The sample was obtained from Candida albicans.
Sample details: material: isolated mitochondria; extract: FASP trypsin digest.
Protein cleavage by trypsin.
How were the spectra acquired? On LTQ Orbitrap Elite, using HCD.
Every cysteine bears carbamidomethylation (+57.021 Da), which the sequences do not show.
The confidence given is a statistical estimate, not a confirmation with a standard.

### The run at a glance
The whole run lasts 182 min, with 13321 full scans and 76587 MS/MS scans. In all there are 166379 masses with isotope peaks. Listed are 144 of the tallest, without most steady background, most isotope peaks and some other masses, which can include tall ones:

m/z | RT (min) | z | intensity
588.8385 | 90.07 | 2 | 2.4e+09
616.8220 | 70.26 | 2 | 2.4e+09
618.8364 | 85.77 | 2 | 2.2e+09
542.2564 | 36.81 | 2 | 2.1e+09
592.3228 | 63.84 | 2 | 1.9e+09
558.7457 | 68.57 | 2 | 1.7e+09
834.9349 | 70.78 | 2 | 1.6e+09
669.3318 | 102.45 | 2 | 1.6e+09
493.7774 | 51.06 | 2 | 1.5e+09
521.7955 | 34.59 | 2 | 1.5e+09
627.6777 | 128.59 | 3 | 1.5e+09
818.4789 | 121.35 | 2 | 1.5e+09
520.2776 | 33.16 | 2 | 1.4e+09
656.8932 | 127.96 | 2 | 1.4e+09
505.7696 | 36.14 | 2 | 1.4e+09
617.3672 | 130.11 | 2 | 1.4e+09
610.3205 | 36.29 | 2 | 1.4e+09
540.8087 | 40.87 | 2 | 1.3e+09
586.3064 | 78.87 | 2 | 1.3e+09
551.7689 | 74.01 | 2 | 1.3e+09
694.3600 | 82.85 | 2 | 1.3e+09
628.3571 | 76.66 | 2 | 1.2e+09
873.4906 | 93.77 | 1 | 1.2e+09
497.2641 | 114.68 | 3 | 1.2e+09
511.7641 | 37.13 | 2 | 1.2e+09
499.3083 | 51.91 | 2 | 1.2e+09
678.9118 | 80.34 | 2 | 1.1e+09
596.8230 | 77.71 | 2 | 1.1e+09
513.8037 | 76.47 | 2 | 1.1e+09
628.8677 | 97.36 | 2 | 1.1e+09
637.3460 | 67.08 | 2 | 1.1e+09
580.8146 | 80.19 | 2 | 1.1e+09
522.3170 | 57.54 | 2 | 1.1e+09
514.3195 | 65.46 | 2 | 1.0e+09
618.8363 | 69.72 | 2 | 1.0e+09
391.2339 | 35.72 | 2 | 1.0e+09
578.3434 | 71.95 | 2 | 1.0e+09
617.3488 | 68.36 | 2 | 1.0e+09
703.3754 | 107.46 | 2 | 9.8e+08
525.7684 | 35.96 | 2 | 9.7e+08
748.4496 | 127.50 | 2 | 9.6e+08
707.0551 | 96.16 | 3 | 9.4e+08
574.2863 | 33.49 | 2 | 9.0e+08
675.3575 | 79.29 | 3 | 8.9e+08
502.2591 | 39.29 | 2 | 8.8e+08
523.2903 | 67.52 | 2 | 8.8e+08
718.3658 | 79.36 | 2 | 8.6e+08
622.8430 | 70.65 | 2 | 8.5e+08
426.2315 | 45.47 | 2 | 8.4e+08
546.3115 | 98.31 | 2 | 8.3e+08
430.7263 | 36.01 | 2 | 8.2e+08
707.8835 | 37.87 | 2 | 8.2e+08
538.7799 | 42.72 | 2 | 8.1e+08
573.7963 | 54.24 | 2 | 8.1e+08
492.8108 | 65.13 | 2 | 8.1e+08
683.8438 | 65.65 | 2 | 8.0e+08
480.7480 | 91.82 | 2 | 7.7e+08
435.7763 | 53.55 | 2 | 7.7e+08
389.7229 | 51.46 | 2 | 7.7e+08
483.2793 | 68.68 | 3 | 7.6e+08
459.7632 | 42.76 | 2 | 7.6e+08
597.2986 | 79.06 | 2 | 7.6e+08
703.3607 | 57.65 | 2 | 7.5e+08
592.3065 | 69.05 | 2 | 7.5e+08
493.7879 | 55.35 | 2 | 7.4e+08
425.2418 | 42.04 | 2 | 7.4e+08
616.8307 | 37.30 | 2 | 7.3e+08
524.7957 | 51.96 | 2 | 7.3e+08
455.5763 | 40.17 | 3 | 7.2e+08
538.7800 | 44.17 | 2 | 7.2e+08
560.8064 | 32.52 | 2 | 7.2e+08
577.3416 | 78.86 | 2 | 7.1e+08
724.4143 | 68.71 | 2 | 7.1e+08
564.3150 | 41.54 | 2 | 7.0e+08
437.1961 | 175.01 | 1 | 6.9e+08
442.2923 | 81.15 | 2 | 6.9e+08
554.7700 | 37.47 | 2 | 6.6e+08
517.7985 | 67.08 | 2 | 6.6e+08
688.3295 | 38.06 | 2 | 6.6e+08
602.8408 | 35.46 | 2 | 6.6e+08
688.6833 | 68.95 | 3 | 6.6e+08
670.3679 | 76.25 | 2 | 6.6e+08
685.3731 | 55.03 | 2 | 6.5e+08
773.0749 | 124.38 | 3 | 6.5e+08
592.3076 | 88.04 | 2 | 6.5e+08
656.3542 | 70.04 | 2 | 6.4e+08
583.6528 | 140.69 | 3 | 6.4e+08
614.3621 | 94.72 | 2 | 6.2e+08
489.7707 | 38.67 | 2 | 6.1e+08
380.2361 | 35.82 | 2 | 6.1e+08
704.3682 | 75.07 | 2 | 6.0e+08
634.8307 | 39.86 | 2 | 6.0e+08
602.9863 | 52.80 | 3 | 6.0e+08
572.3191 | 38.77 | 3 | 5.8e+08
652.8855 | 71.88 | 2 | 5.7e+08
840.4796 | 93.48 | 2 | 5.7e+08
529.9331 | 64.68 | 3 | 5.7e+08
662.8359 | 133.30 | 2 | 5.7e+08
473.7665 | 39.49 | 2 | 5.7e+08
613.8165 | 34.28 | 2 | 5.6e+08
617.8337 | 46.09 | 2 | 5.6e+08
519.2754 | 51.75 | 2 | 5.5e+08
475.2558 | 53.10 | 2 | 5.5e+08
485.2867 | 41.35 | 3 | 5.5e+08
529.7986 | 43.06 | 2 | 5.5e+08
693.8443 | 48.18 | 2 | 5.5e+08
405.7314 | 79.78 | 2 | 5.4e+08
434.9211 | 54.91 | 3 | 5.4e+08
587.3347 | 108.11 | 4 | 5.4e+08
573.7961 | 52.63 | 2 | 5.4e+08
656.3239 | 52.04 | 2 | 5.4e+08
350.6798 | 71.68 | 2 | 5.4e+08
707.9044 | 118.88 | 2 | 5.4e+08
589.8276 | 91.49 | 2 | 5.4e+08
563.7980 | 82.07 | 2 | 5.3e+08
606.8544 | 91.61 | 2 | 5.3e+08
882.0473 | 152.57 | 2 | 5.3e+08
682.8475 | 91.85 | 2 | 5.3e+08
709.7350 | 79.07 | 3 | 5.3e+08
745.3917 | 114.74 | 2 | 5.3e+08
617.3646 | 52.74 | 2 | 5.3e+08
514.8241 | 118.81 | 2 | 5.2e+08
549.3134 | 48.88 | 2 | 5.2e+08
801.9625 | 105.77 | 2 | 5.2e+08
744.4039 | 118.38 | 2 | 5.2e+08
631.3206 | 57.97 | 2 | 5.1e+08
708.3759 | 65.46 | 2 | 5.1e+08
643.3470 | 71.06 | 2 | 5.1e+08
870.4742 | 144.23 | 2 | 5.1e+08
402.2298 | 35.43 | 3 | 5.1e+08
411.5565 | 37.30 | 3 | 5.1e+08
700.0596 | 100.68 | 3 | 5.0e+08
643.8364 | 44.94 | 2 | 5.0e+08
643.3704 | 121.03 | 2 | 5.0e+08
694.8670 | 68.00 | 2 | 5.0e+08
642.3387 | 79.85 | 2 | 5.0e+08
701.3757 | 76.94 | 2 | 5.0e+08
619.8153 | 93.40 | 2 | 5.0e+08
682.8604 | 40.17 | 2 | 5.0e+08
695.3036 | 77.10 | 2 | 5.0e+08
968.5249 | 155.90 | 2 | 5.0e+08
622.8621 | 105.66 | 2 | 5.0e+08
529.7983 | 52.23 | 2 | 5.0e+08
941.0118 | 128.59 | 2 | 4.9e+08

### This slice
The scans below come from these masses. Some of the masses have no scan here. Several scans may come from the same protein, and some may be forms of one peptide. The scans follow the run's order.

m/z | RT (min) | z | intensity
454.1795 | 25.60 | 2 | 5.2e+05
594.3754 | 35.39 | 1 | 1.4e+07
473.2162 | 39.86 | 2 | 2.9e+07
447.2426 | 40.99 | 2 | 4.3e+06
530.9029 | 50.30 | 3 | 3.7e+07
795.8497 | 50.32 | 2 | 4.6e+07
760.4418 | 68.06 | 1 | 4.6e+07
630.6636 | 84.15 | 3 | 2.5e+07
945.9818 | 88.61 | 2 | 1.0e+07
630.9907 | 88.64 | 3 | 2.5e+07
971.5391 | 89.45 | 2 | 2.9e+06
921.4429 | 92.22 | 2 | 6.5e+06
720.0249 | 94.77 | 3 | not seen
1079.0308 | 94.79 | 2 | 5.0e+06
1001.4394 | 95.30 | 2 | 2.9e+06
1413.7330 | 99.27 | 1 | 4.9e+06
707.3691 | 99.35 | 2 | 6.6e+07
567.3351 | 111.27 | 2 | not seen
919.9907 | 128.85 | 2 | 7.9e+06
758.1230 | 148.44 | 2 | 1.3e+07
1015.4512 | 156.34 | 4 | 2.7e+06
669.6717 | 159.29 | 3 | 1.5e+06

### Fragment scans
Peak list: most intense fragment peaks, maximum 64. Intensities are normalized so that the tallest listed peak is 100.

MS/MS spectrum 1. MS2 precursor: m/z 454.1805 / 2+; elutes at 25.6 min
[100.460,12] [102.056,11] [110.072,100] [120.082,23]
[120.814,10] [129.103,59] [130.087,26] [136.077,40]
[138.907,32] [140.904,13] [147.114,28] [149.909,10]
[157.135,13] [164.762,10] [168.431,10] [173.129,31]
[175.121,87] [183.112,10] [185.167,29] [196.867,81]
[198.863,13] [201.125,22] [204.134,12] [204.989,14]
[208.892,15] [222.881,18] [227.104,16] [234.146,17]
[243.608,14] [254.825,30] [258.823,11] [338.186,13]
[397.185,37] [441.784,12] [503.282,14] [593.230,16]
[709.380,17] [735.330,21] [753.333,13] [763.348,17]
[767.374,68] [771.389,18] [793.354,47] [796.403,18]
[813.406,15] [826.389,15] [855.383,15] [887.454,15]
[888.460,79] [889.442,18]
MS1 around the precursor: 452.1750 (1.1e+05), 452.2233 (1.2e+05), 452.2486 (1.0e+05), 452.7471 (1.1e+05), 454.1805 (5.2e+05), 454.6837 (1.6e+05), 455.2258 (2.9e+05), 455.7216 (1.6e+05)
Possible peptides: not identified

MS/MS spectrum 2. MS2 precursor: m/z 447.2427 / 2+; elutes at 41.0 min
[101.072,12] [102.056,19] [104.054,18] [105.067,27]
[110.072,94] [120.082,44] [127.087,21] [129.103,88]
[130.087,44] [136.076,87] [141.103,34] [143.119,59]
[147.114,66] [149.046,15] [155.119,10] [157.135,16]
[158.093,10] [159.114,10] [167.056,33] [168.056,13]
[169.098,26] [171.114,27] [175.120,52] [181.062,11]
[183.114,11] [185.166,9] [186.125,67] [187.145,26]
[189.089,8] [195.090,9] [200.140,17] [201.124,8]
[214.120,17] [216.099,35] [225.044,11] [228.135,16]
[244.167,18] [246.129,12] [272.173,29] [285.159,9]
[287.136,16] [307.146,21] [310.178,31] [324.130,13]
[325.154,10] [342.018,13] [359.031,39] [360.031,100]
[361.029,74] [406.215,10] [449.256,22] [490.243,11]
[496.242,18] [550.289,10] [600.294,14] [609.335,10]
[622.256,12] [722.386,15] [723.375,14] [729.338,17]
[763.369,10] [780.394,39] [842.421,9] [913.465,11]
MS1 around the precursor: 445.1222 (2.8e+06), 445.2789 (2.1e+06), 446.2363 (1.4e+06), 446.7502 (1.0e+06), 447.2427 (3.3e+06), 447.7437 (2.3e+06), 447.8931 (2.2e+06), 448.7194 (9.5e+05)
Possible peptides:
1. IGNLGEYK, 99%
Marked peaks:
ion	m/z
immonium E	102.056
y1-H2O	129.103
y1-NH3	130.087
immonium Y	136.076
a2	143.119
y1	147.114
b2	171.114
b3	285.159
y2	310.178
y4	496.242
y5	609.335
y6	723.375
y7-NH3	763.369
y7	780.394
Probable co-eluting peptide: NVSQAIEGHVCK [z=3] - b2 214.120, y2 307.146, y3 406.215, y5 600.294, y6 729.338, y7 842.421, y8 913.465

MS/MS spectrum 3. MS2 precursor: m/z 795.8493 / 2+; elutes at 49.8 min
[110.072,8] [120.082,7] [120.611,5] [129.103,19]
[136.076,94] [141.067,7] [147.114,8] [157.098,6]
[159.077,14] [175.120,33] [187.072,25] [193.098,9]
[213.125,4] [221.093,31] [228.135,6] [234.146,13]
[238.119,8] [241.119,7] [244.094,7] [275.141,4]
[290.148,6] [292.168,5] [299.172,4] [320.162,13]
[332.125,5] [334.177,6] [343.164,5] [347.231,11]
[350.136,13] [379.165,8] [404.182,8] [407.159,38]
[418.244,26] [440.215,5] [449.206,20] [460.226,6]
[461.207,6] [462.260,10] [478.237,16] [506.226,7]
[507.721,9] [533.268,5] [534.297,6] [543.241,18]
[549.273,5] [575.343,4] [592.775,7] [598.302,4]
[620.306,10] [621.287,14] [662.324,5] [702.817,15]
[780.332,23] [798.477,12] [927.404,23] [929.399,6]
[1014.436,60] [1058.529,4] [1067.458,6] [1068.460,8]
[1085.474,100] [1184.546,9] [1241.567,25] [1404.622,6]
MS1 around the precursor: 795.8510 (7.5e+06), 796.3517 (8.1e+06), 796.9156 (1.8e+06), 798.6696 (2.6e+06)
Possible peptides:
1. GEYGVASFCSDKDR, 99%
Marked peaks:
ion	m/z
immonium F	120.082
int(GV-CO)	129.103
immonium Y	136.076
int(GV)	157.098
a2	159.077
y1	175.120
b2	187.072
int(YG-CO)	193.098
int(YG)	221.093
int(GVA)	228.135
y2	290.148
int(YGV)	320.162
b3-H2O	332.125
b3	350.136
a4	379.165
b4	407.159
y3	418.244
int(EYGV)	449.206
b5	506.226
y8^2+	507.721
y4	533.268
y9^2+	543.241
y10^2+	592.775
y5	620.306
y11^2+	621.287
y12^2+	702.817
y6	780.332
y7	927.404
y8	1014.436
y9-H2O	1067.458
y9-H2O isotope	1068.460
y9	1085.474
y10	1184.546
y11	1241.567
y12	1404.622

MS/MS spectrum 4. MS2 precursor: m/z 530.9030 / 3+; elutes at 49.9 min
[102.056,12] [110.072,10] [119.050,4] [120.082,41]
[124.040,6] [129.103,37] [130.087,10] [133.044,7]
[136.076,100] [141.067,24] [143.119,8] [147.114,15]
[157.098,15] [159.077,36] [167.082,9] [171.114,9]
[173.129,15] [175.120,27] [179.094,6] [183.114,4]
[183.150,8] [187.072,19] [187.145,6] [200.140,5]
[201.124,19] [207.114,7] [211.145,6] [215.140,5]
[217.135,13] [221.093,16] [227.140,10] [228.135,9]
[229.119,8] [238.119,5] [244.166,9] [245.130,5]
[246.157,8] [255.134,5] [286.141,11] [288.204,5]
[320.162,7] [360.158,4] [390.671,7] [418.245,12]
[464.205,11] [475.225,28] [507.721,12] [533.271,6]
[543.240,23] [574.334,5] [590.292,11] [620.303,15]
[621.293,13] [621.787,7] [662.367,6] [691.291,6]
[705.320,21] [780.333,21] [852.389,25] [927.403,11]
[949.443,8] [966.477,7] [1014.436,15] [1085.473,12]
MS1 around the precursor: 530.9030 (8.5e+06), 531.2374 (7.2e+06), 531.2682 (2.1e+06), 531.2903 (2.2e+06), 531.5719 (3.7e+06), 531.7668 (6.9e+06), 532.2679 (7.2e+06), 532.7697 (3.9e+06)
Same neutral mass as scan 3, at another charge and at about the same time. Shared peaks include scan 3's y4, y5, y6, y7, y8, y8^2+, y9 and y9^2+.
Possible peptides:
1. GEYGVASFCSDKDR, 99%
Marked peaks:
ion	m/z
immonium E	102.056
immonium F	120.082
int(GV-CO)	129.103
immonium C(cam)	133.044
immonium Y	136.076
int(VA-CO)	143.119
int(GV)	157.098
a2	159.077
int(VA)	171.114
y1	175.120
b2	187.072
int(YG)	221.093
int(GVA)	228.135
int(YGV)	320.162
y6^2+	390.671
y3	418.245
y7^2+	464.205
y8^2+	507.721
y4	533.271
y9^2+	543.240
y5	620.303
y6	780.333
y7	927.403
y8	1014.436
y9	1085.473

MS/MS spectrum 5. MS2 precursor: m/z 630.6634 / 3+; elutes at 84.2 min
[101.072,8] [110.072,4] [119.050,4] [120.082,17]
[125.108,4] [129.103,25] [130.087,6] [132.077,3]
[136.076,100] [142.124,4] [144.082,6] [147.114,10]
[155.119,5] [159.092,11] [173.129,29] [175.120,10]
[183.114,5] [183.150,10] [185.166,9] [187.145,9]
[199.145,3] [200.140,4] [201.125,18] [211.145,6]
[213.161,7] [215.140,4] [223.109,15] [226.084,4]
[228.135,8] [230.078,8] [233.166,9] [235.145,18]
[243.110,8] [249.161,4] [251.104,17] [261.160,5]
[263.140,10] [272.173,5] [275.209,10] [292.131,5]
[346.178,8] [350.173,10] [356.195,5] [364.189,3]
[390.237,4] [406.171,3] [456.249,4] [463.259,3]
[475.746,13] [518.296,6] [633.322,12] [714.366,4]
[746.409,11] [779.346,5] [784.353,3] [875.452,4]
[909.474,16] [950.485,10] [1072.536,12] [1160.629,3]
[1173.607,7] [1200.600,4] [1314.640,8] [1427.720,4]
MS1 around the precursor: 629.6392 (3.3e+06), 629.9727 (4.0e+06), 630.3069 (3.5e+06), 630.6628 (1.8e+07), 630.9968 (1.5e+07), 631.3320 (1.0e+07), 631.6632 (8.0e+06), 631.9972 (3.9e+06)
Possible peptides:
1. LSYVLNQYYLDQDKK, 99%
Marked peaks:
ion	m/z
immonium Q	101.072
y1-H2O	129.103
y1-NH3	130.087
immonium Y	136.076
y1	147.114
a2	173.129
b2-H2O	183.114
int(VL-CO)	185.166
int(LN-CO)	200.140
b2	201.125
int(VL)	213.161
int(SY-CO)	223.109
int(LN)	228.135
int(YV-CO)	235.145
int(NQ)	243.110
int(SY)	251.104
int(YV)	263.140
y2	275.209
int(QY)	292.131
b3-H2O	346.178
int(SYV)	350.173
int(LNQ)	356.195
b3	364.189
y3	390.237
int(NQY)	406.171
b4	463.259
y4	518.296
y5	633.322
y11^2+	714.366
y6	746.409
y7	909.474
y8	1072.536
y9	1200.600
y10	1314.640
y11	1427.720

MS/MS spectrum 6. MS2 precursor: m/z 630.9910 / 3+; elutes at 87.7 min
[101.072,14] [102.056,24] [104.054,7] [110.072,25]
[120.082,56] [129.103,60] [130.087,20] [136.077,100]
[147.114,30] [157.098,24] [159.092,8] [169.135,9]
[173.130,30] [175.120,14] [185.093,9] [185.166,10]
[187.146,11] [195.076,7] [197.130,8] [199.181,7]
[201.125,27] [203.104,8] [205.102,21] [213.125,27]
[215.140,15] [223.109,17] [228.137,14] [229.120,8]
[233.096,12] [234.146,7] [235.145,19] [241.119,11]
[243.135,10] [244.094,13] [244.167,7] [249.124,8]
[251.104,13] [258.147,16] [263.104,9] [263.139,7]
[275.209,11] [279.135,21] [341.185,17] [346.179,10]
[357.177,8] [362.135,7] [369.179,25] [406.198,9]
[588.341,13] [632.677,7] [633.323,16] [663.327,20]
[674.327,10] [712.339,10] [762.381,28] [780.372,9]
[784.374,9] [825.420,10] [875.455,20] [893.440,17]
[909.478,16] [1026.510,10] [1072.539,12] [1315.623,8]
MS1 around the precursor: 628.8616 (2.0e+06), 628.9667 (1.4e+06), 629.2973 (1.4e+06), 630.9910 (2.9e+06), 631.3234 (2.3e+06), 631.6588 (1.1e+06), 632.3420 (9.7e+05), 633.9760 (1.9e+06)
Possible peptides:
1. LSYVLNEYYLDQDKK, 99%
Marked peaks:
ion	m/z
immonium Q	101.072
immonium E	102.056
y1-H2O	129.103
y1-NH3	130.087
immonium Y	136.077
y1	147.114
a2	173.130
b2	201.125
y2	275.209
b3-H2O	346.179
int(LNE)	357.177
y5	633.323
y7	909.478
y8	1072.539
y10	1315.623

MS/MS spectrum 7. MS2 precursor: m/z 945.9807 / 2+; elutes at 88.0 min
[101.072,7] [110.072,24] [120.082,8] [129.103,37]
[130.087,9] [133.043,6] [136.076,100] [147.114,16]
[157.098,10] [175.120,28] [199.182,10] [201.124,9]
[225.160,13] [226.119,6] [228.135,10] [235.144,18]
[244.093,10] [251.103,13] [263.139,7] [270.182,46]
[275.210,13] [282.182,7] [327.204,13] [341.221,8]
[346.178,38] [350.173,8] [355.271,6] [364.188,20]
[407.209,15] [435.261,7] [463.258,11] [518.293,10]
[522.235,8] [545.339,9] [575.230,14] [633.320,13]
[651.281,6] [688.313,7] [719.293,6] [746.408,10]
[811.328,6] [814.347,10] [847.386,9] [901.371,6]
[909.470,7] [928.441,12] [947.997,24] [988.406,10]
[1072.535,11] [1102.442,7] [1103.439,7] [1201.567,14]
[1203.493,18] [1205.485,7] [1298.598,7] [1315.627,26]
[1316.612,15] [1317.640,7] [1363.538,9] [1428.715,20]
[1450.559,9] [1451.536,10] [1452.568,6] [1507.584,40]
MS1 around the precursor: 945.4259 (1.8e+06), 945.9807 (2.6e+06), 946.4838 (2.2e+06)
Same neutral mass as scan 6, in a different charge state and at about the same time. The peaks in common include that scan's b2, y1, y2, y5, y7, y8 and y10.
Possible peptides:
1. LSYVLNEYYLDQDKK, 99%
Marked peaks:
ion	m/z
immonium Q	101.072
y1-H2O	129.103
y1-NH3	130.087
immonium Y	136.076
y1	147.114
b2	201.124
y2	275.210
int(VLN)	327.204
b3-H2O	346.178
int(SYV)	350.173
b3	364.188
a4	435.261
b4	463.258
y4	518.293
y5	633.320
y6	746.408
y7	909.470
y8	1072.535
y9	1201.567
y10-NH3	1298.598
y10	1315.627
y11	1428.715
Probable co-eluting peptide: VGLIGSCTNSSYEDMTR [z=2] - b2 157.098, y1 175.120, b3 270.182, y3 407.209, y4 522.235, y5 651.281, y6 814.347, y7 901.371, y8 988.406, y10 1203.493, y11 1363.538, y12 1450.559, y13 1507.584

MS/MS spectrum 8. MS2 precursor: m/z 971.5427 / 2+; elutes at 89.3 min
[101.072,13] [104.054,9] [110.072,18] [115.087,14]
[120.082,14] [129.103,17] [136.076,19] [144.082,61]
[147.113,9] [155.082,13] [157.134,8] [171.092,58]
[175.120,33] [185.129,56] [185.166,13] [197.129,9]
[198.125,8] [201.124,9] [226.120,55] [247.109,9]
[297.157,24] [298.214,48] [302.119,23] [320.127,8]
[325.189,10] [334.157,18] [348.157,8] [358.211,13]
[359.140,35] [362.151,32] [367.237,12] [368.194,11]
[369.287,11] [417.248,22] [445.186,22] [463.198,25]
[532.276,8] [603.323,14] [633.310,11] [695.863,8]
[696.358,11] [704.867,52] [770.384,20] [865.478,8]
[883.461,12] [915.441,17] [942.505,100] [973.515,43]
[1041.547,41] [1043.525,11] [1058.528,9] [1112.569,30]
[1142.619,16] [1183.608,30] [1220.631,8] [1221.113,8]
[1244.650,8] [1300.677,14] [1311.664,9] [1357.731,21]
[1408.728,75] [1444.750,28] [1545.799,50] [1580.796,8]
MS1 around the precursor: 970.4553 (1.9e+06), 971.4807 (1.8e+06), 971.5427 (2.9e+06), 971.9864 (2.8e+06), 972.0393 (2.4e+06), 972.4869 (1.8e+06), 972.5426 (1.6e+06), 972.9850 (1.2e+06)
Possible peptides:
1. IALVTSGGTTVPLENNTVR, 99%
Marked peaks:
ion	m/z
a2	157.134
y1	175.120
b2	185.129
b3	298.214
y3-NH3	358.211
y5	603.323
y8	942.505
y10	1142.619
y12	1300.677
y13	1357.731
y14	1444.750
y15	1545.799

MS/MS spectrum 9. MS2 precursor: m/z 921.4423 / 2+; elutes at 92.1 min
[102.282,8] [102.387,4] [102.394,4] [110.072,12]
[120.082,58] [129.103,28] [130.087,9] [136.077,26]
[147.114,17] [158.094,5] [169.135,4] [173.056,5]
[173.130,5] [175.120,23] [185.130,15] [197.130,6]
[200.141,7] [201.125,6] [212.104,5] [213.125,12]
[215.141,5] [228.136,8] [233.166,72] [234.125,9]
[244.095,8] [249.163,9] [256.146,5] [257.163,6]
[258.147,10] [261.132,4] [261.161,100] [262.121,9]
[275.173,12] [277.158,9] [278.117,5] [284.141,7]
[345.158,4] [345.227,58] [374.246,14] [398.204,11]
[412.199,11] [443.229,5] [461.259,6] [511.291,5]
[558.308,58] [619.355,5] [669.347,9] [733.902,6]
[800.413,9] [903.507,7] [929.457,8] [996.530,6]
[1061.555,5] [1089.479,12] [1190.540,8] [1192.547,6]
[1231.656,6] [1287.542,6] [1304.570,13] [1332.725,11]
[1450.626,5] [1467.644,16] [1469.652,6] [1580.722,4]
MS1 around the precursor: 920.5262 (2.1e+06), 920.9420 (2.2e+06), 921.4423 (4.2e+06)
Possible peptides:
1. IFIYNTCENQPWQK at M+1, 99%
Marked peaks:
ion	m/z
immonium F	120.082
y1-H2O	129.103
y1-NH3	130.087
immonium Y	136.077
y1	147.114
a2	233.166
int(EN)	244.095
int(IY-CO)	249.163
int(PW-CO)	256.146
y2-H2O	257.163
y2-NH3	258.147
b2	261.161
y2	275.173
int(IY)	277.158
int(YN)	278.117
int(PW)	284.141
b3	374.246
int(QPW)	412.199
y3	461.259
y4	558.308
y5-NH3	669.347
y6	800.413
y7	929.457
y8	1089.479
y9	1190.540
y10-NH3	1287.542
y10	1304.570
y11-NH3	1450.626
y11	1467.644
y12	1580.722

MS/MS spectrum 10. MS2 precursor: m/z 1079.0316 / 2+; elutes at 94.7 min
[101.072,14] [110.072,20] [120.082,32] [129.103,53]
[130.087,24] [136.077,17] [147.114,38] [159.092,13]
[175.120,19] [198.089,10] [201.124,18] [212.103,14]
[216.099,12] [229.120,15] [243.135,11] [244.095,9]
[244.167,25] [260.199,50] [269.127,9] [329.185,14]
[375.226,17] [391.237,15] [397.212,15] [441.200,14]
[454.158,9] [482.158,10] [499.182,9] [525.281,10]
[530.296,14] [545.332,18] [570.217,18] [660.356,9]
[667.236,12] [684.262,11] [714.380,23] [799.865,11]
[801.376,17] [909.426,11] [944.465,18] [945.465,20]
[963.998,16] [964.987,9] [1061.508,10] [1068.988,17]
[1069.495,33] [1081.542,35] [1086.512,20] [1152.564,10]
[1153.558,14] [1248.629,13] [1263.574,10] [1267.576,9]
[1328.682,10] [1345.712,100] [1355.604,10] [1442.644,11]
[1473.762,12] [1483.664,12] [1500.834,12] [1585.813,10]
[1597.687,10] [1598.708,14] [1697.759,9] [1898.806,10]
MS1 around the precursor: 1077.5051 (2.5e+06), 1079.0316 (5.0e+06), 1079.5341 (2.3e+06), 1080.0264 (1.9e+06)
Possible peptides:
1. DDGPNANKPPASVSFDGLDIK, 99%
Marked peaks:
ion	m/z
immonium F	120.082
y1-H2O	129.103
y1-NH3	130.087
y1	147.114
y2	260.199
int(GPN)	269.127
y3	375.226
b5-NH3	482.158
b5	499.182
int(PNANK)	525.281
y5	545.332
b6	570.217
y6	660.356
b7-NH3	667.236
b7	684.262
y19^2+	963.998
y13-NH3	1328.682
y13	1345.712

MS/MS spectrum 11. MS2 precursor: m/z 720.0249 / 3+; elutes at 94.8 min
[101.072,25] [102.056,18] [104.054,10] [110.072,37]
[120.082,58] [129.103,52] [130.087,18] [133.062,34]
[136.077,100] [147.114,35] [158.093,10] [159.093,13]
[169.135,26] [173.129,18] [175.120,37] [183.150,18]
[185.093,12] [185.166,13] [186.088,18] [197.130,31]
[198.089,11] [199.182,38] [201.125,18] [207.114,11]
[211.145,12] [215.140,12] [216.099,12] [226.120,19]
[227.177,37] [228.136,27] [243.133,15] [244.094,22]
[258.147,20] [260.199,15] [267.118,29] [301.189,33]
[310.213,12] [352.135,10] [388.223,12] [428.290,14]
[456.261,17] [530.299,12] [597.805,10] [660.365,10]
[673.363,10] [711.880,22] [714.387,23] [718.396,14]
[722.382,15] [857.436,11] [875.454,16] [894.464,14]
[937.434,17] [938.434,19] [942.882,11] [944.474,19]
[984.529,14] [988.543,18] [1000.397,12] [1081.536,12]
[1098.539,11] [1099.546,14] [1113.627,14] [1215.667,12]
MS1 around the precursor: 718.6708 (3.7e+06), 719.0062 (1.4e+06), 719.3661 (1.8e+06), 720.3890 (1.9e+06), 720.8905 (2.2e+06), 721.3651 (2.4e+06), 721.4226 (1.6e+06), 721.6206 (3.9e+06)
Possible peptides:
1. DDGPNANKPPASVSFDGLDIK at M+1, 85%
2. another sequence or form, 15%
Marked peaks:
ion	m/z
immonium F	120.082
y1-H2O	129.103
y1-NH3	130.087
y1	147.114
y2	260.199
y6	660.365
y13^2+	673.363
y8	894.464

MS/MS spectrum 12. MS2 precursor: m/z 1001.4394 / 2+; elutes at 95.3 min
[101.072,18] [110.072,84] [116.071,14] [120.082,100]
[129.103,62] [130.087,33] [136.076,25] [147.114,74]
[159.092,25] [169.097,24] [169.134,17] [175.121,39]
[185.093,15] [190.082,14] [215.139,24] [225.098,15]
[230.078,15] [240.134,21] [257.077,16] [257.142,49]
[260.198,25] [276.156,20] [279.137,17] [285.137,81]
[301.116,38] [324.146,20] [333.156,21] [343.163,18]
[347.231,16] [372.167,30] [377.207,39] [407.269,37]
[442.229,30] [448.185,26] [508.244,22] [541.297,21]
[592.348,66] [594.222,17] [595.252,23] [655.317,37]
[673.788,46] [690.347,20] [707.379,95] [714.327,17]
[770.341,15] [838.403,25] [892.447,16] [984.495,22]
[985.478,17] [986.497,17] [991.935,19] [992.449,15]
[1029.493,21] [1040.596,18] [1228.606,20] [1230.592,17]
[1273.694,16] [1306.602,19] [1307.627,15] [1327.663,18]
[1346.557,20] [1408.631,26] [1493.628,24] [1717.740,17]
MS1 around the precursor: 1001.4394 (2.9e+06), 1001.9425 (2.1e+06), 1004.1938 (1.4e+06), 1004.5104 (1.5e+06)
Possible peptides:
1. HFSHSTNCFLDFMTEK at M+1, 99%
Marked peaks:
ion	m/z
immonium H	110.072
immonium F	120.082
y1-H2O	129.103
y1-NH3	130.087
y1	147.114
a2	257.142
y2	276.156
b2	285.137
b3	372.167
y3	377.207
y4	508.244
y5	655.317
b11^2+	673.788
y6	770.341
p-H2O^2+	991.935
b11	1346.557
b12	1493.628

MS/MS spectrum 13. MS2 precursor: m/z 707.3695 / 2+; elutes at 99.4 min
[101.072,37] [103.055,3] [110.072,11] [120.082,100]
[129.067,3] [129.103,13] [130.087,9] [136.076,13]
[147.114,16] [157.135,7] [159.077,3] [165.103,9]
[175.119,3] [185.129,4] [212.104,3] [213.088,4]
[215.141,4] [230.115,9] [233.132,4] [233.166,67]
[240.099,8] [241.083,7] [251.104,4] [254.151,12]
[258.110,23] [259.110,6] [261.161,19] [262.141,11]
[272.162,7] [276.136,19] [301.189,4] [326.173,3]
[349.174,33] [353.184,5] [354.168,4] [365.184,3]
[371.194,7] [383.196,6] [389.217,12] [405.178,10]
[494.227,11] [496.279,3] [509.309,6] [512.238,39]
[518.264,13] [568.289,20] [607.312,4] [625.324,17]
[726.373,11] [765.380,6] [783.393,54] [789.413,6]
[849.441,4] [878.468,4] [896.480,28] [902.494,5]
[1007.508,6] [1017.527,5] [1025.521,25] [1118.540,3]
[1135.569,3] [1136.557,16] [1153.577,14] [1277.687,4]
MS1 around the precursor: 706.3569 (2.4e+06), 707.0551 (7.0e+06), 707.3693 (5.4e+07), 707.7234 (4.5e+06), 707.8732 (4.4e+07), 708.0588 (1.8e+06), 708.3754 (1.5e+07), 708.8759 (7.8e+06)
Possible peptides:
1. LFQEIGTLYSDK, 99%
Marked peaks:
ion	m/z
immonium Q	101.072
immonium F	120.082
y1-H2O	129.103
y1-NH3	130.087
immonium Y	136.076
y1	147.114
int(GT)	159.077
int(TL)	215.141
int(QE-CO)	230.115
a2	233.166
int(QE-H2O)	240.099
int(YS)	251.104
int(IGT-H2O)	254.151
int(QE)	258.110
b2	261.161
y2	262.141
int(IGT)	272.162
int(FQ)	276.136
y3	349.174
int(QEI-H2O)	353.184
int(QEI)	371.194
y7-H2O^2+	383.196
b3	389.217
int(FQE)	405.178
y4-H2O	494.227
y4	512.238
b4	518.264
y10-H2O^2+	568.289
y5-H2O	607.312
y5	625.324
y6	726.373
y7-H2O	765.380
y7	783.393
b7	789.413
y8-H2O	878.468
y8	896.480
y9-H2O	1007.508
y9	1025.521
b10-NH3	1135.569
y10-NH3	1136.557
y10	1153.577

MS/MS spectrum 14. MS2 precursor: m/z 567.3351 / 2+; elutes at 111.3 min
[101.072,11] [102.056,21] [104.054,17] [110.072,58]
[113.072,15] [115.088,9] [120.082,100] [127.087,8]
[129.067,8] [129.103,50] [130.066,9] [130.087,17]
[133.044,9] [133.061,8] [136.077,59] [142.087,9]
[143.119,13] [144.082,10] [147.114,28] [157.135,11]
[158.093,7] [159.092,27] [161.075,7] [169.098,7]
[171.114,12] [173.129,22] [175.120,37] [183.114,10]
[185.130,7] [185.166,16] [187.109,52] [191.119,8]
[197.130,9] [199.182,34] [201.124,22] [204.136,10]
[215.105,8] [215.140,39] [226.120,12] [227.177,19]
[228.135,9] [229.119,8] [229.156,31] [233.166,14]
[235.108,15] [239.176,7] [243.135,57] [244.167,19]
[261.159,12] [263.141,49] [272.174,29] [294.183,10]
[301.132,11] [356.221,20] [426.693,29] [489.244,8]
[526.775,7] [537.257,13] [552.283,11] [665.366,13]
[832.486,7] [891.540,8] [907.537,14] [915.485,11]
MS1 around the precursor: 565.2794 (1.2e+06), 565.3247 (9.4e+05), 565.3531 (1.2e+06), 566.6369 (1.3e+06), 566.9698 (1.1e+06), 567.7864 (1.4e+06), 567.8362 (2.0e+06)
Possible peptides:
1. IELLLGSNKF, 75%
2. another sequence or form, 25%
Marked peaks:
ion	m/z
immonium E	102.056
immonium F	120.082
a2	215.140
b2	243.135
y2	294.183
b3	356.221
y5	552.283
y6	665.366
y8	891.540

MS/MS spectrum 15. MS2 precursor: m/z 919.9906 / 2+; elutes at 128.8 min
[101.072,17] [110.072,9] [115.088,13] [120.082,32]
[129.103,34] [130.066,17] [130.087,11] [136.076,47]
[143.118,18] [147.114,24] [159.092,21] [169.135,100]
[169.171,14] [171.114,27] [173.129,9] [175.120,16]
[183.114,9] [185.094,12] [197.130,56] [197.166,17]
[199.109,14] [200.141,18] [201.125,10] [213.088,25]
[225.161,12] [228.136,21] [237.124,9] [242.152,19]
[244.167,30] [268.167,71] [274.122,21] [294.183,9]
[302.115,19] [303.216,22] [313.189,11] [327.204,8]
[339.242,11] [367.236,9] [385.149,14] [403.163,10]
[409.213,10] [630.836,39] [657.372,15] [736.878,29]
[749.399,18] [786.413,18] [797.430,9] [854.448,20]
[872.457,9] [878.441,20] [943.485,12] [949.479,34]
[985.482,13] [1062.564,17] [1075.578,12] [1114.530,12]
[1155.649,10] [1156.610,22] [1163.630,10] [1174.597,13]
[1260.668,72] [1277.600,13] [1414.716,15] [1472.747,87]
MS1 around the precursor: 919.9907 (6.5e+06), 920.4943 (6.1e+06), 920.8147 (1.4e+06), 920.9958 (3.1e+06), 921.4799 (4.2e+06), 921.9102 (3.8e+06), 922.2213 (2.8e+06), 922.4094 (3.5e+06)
Possible peptides:
1. GLPVPDPTLAESSWTLR, 99%
Marked peaks:
ion	m/z
a2	143.118
immonium W	159.092
b2	171.114
y1	175.120
b3	268.167
int(PVP)	294.183
a4	339.242
b4	367.236
int(PVPD)	409.213
y11^2+	630.836
y13^2+	736.878
y6	749.399
y14^2+	786.413
y7	878.441
y8	949.479
y9	1062.564
y11	1260.668
y13	1472.747

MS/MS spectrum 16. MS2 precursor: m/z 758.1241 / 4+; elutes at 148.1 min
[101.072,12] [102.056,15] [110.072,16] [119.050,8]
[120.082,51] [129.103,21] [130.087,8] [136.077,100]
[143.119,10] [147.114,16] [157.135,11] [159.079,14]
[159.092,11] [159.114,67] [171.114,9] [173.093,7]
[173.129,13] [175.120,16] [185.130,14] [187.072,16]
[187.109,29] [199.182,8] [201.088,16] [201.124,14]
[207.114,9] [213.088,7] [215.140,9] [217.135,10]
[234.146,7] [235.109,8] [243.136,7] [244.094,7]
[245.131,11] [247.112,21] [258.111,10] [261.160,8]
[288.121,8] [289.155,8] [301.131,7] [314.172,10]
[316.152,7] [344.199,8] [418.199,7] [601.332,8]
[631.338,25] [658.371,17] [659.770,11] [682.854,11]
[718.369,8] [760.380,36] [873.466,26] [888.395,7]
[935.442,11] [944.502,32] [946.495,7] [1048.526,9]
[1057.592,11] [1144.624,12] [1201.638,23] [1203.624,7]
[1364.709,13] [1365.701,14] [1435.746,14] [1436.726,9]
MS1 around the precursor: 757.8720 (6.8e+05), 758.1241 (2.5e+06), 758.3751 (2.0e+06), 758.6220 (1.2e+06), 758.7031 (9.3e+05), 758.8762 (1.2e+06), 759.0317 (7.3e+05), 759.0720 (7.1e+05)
Possible peptides: unknown

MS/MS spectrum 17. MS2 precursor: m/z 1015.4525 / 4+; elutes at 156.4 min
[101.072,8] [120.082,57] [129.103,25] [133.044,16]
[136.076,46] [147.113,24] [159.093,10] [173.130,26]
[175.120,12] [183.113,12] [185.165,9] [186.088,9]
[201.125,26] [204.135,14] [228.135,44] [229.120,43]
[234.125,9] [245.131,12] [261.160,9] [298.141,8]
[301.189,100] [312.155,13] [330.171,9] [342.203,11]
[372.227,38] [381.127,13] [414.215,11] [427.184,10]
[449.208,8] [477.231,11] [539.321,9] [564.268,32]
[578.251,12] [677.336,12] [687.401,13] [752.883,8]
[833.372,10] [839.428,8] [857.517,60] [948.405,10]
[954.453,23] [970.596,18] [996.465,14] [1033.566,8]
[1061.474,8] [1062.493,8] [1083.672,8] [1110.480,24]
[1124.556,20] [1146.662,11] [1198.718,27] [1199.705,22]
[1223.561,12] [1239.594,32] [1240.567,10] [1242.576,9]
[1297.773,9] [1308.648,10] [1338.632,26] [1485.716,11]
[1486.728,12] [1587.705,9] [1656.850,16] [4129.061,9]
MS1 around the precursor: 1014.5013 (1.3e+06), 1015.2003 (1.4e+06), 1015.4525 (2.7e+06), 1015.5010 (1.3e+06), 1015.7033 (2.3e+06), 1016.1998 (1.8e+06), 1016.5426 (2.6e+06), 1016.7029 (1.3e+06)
Possible peptides:
1. SLECVVADDVDKEDYGDLFGQVCGYIDCSAISADGSK at M+1, 60%
2. another sequence or form, 40%
Marked peaks:
ion	m/z
immonium Q	101.072
immonium F	120.082
y1-H2O	129.103
immonium C(cam)	133.044
immonium Y	136.076
y1	147.113
a2	173.130
b2-H2O	183.113
b2	201.125
b3-H2O	312.155
b3	330.171
int(CGY)	381.127
int(YGDL)	449.208
y5	477.231
y6	564.268
y11	1110.480
y12	1223.561

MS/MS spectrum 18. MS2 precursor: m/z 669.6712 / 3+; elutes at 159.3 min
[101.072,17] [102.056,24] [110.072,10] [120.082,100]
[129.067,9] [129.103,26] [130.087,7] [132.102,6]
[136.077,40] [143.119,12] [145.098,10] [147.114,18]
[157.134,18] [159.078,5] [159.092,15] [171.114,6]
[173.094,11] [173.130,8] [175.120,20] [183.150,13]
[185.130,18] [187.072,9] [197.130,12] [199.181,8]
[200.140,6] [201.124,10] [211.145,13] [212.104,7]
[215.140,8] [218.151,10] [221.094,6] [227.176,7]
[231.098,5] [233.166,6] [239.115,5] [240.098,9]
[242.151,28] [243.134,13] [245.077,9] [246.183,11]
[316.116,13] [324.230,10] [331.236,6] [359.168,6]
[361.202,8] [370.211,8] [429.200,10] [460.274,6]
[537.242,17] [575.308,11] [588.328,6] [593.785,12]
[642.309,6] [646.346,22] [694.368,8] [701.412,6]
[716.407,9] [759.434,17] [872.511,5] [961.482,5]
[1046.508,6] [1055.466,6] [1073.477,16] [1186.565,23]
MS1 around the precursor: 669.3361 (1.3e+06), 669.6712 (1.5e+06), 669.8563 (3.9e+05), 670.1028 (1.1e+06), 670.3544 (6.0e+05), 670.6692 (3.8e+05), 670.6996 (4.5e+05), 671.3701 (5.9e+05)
Possible peptides:
1. IQINDQFADEMLQVWR at M+1, 90%
Marked peaks:
ion	m/z
immonium Q	101.072
immonium E	102.056
immonium F	120.082
immonium W	159.092
y1	175.120
b2	242.151
int(ADE)	316.116
y2	361.202
y3	460.274
y4	588.328
y5	701.412

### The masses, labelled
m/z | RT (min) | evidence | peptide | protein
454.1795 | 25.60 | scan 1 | unassigned | -
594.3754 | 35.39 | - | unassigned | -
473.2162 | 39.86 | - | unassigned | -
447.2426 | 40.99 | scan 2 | IGNLGEYK | SNF12
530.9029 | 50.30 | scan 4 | GEYGVASFCSDKDR | PHR1
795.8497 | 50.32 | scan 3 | GEYGVASFCSDKDR | PHR1
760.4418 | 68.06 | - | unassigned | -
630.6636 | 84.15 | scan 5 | LSYVLNQYYLDQDKK | PHR1
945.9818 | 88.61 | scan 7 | LSYVLNEYYLDQDKK | PHR1 (or a close relative)
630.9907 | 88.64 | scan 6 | LSYVLNEYYLDQDKK | PHR1 (or a close relative)
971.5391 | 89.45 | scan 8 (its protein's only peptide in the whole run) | IALVTSGGTTVPLENNTVR | Phosphopantothenate--cysteine ligase (A0A1D8PKB0) (rests on one peptide)
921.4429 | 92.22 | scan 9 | IFIYNTCENQPWQK at M+1 | SNF12
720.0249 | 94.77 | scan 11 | DDGPNANKPPASVSFDGLDIK at M+1 | SNF12
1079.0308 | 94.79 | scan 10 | DDGPNANKPPASVSFDGLDIK | SNF12
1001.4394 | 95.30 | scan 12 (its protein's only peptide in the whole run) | HFSHSTNCFLDFMTEK at M+1 | Phosphopantothenate--cysteine ligase (A0A1D8PKB0) (rests on one peptide)
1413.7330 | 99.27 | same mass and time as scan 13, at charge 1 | LFQEIGTLYSDK | PHR1
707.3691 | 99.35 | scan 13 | LFQEIGTLYSDK | PHR1
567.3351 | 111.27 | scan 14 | IELLLGSNKF (uncertain) | SNF12, if the peptide is right
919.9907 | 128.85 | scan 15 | GLPVPDPTLAESSWTLR | SNF12
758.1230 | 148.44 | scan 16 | unassigned | -
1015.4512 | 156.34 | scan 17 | SLECVVADDVDKEDYGDLFGQVCGYIDCSAISADGSK at M+1 (uncertain) | PHR1, if the peptide is right
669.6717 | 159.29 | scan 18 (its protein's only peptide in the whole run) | IQINDQFADEMLQVWR at M+1 | Phosphopantothenate--cysteine ligase (A0A1D8PKB0) (rests on one peptide)

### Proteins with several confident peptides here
- Scans 2, 9, 10, 11 and 15: 4 peptides of Uncharacterized protein (SNF12, A0A1D8PHT4). These scans cover residues 46-53, 95-108, 115-131 and 185-205 of its 469 residues. Scan 14 may belong here too.
- Scans 3, 4, 5, 6, 7 and 13: 4 peptides of pH-responsive protein 1 (PHR1, P43076). These scans cover residues 280-291 and 424-452 of its 548 residues. 1 of the peptides could also come from a close relative. Scan 17 may belong here too.
- Scans 8, 12 and 18: 3 peptides of Phosphopantothenate--cysteine ligase (CAALFM_C305760WA, A0A1D8PKB0). These scans cover residues 70-88, 128-143 and 147-162 of its 348 residues.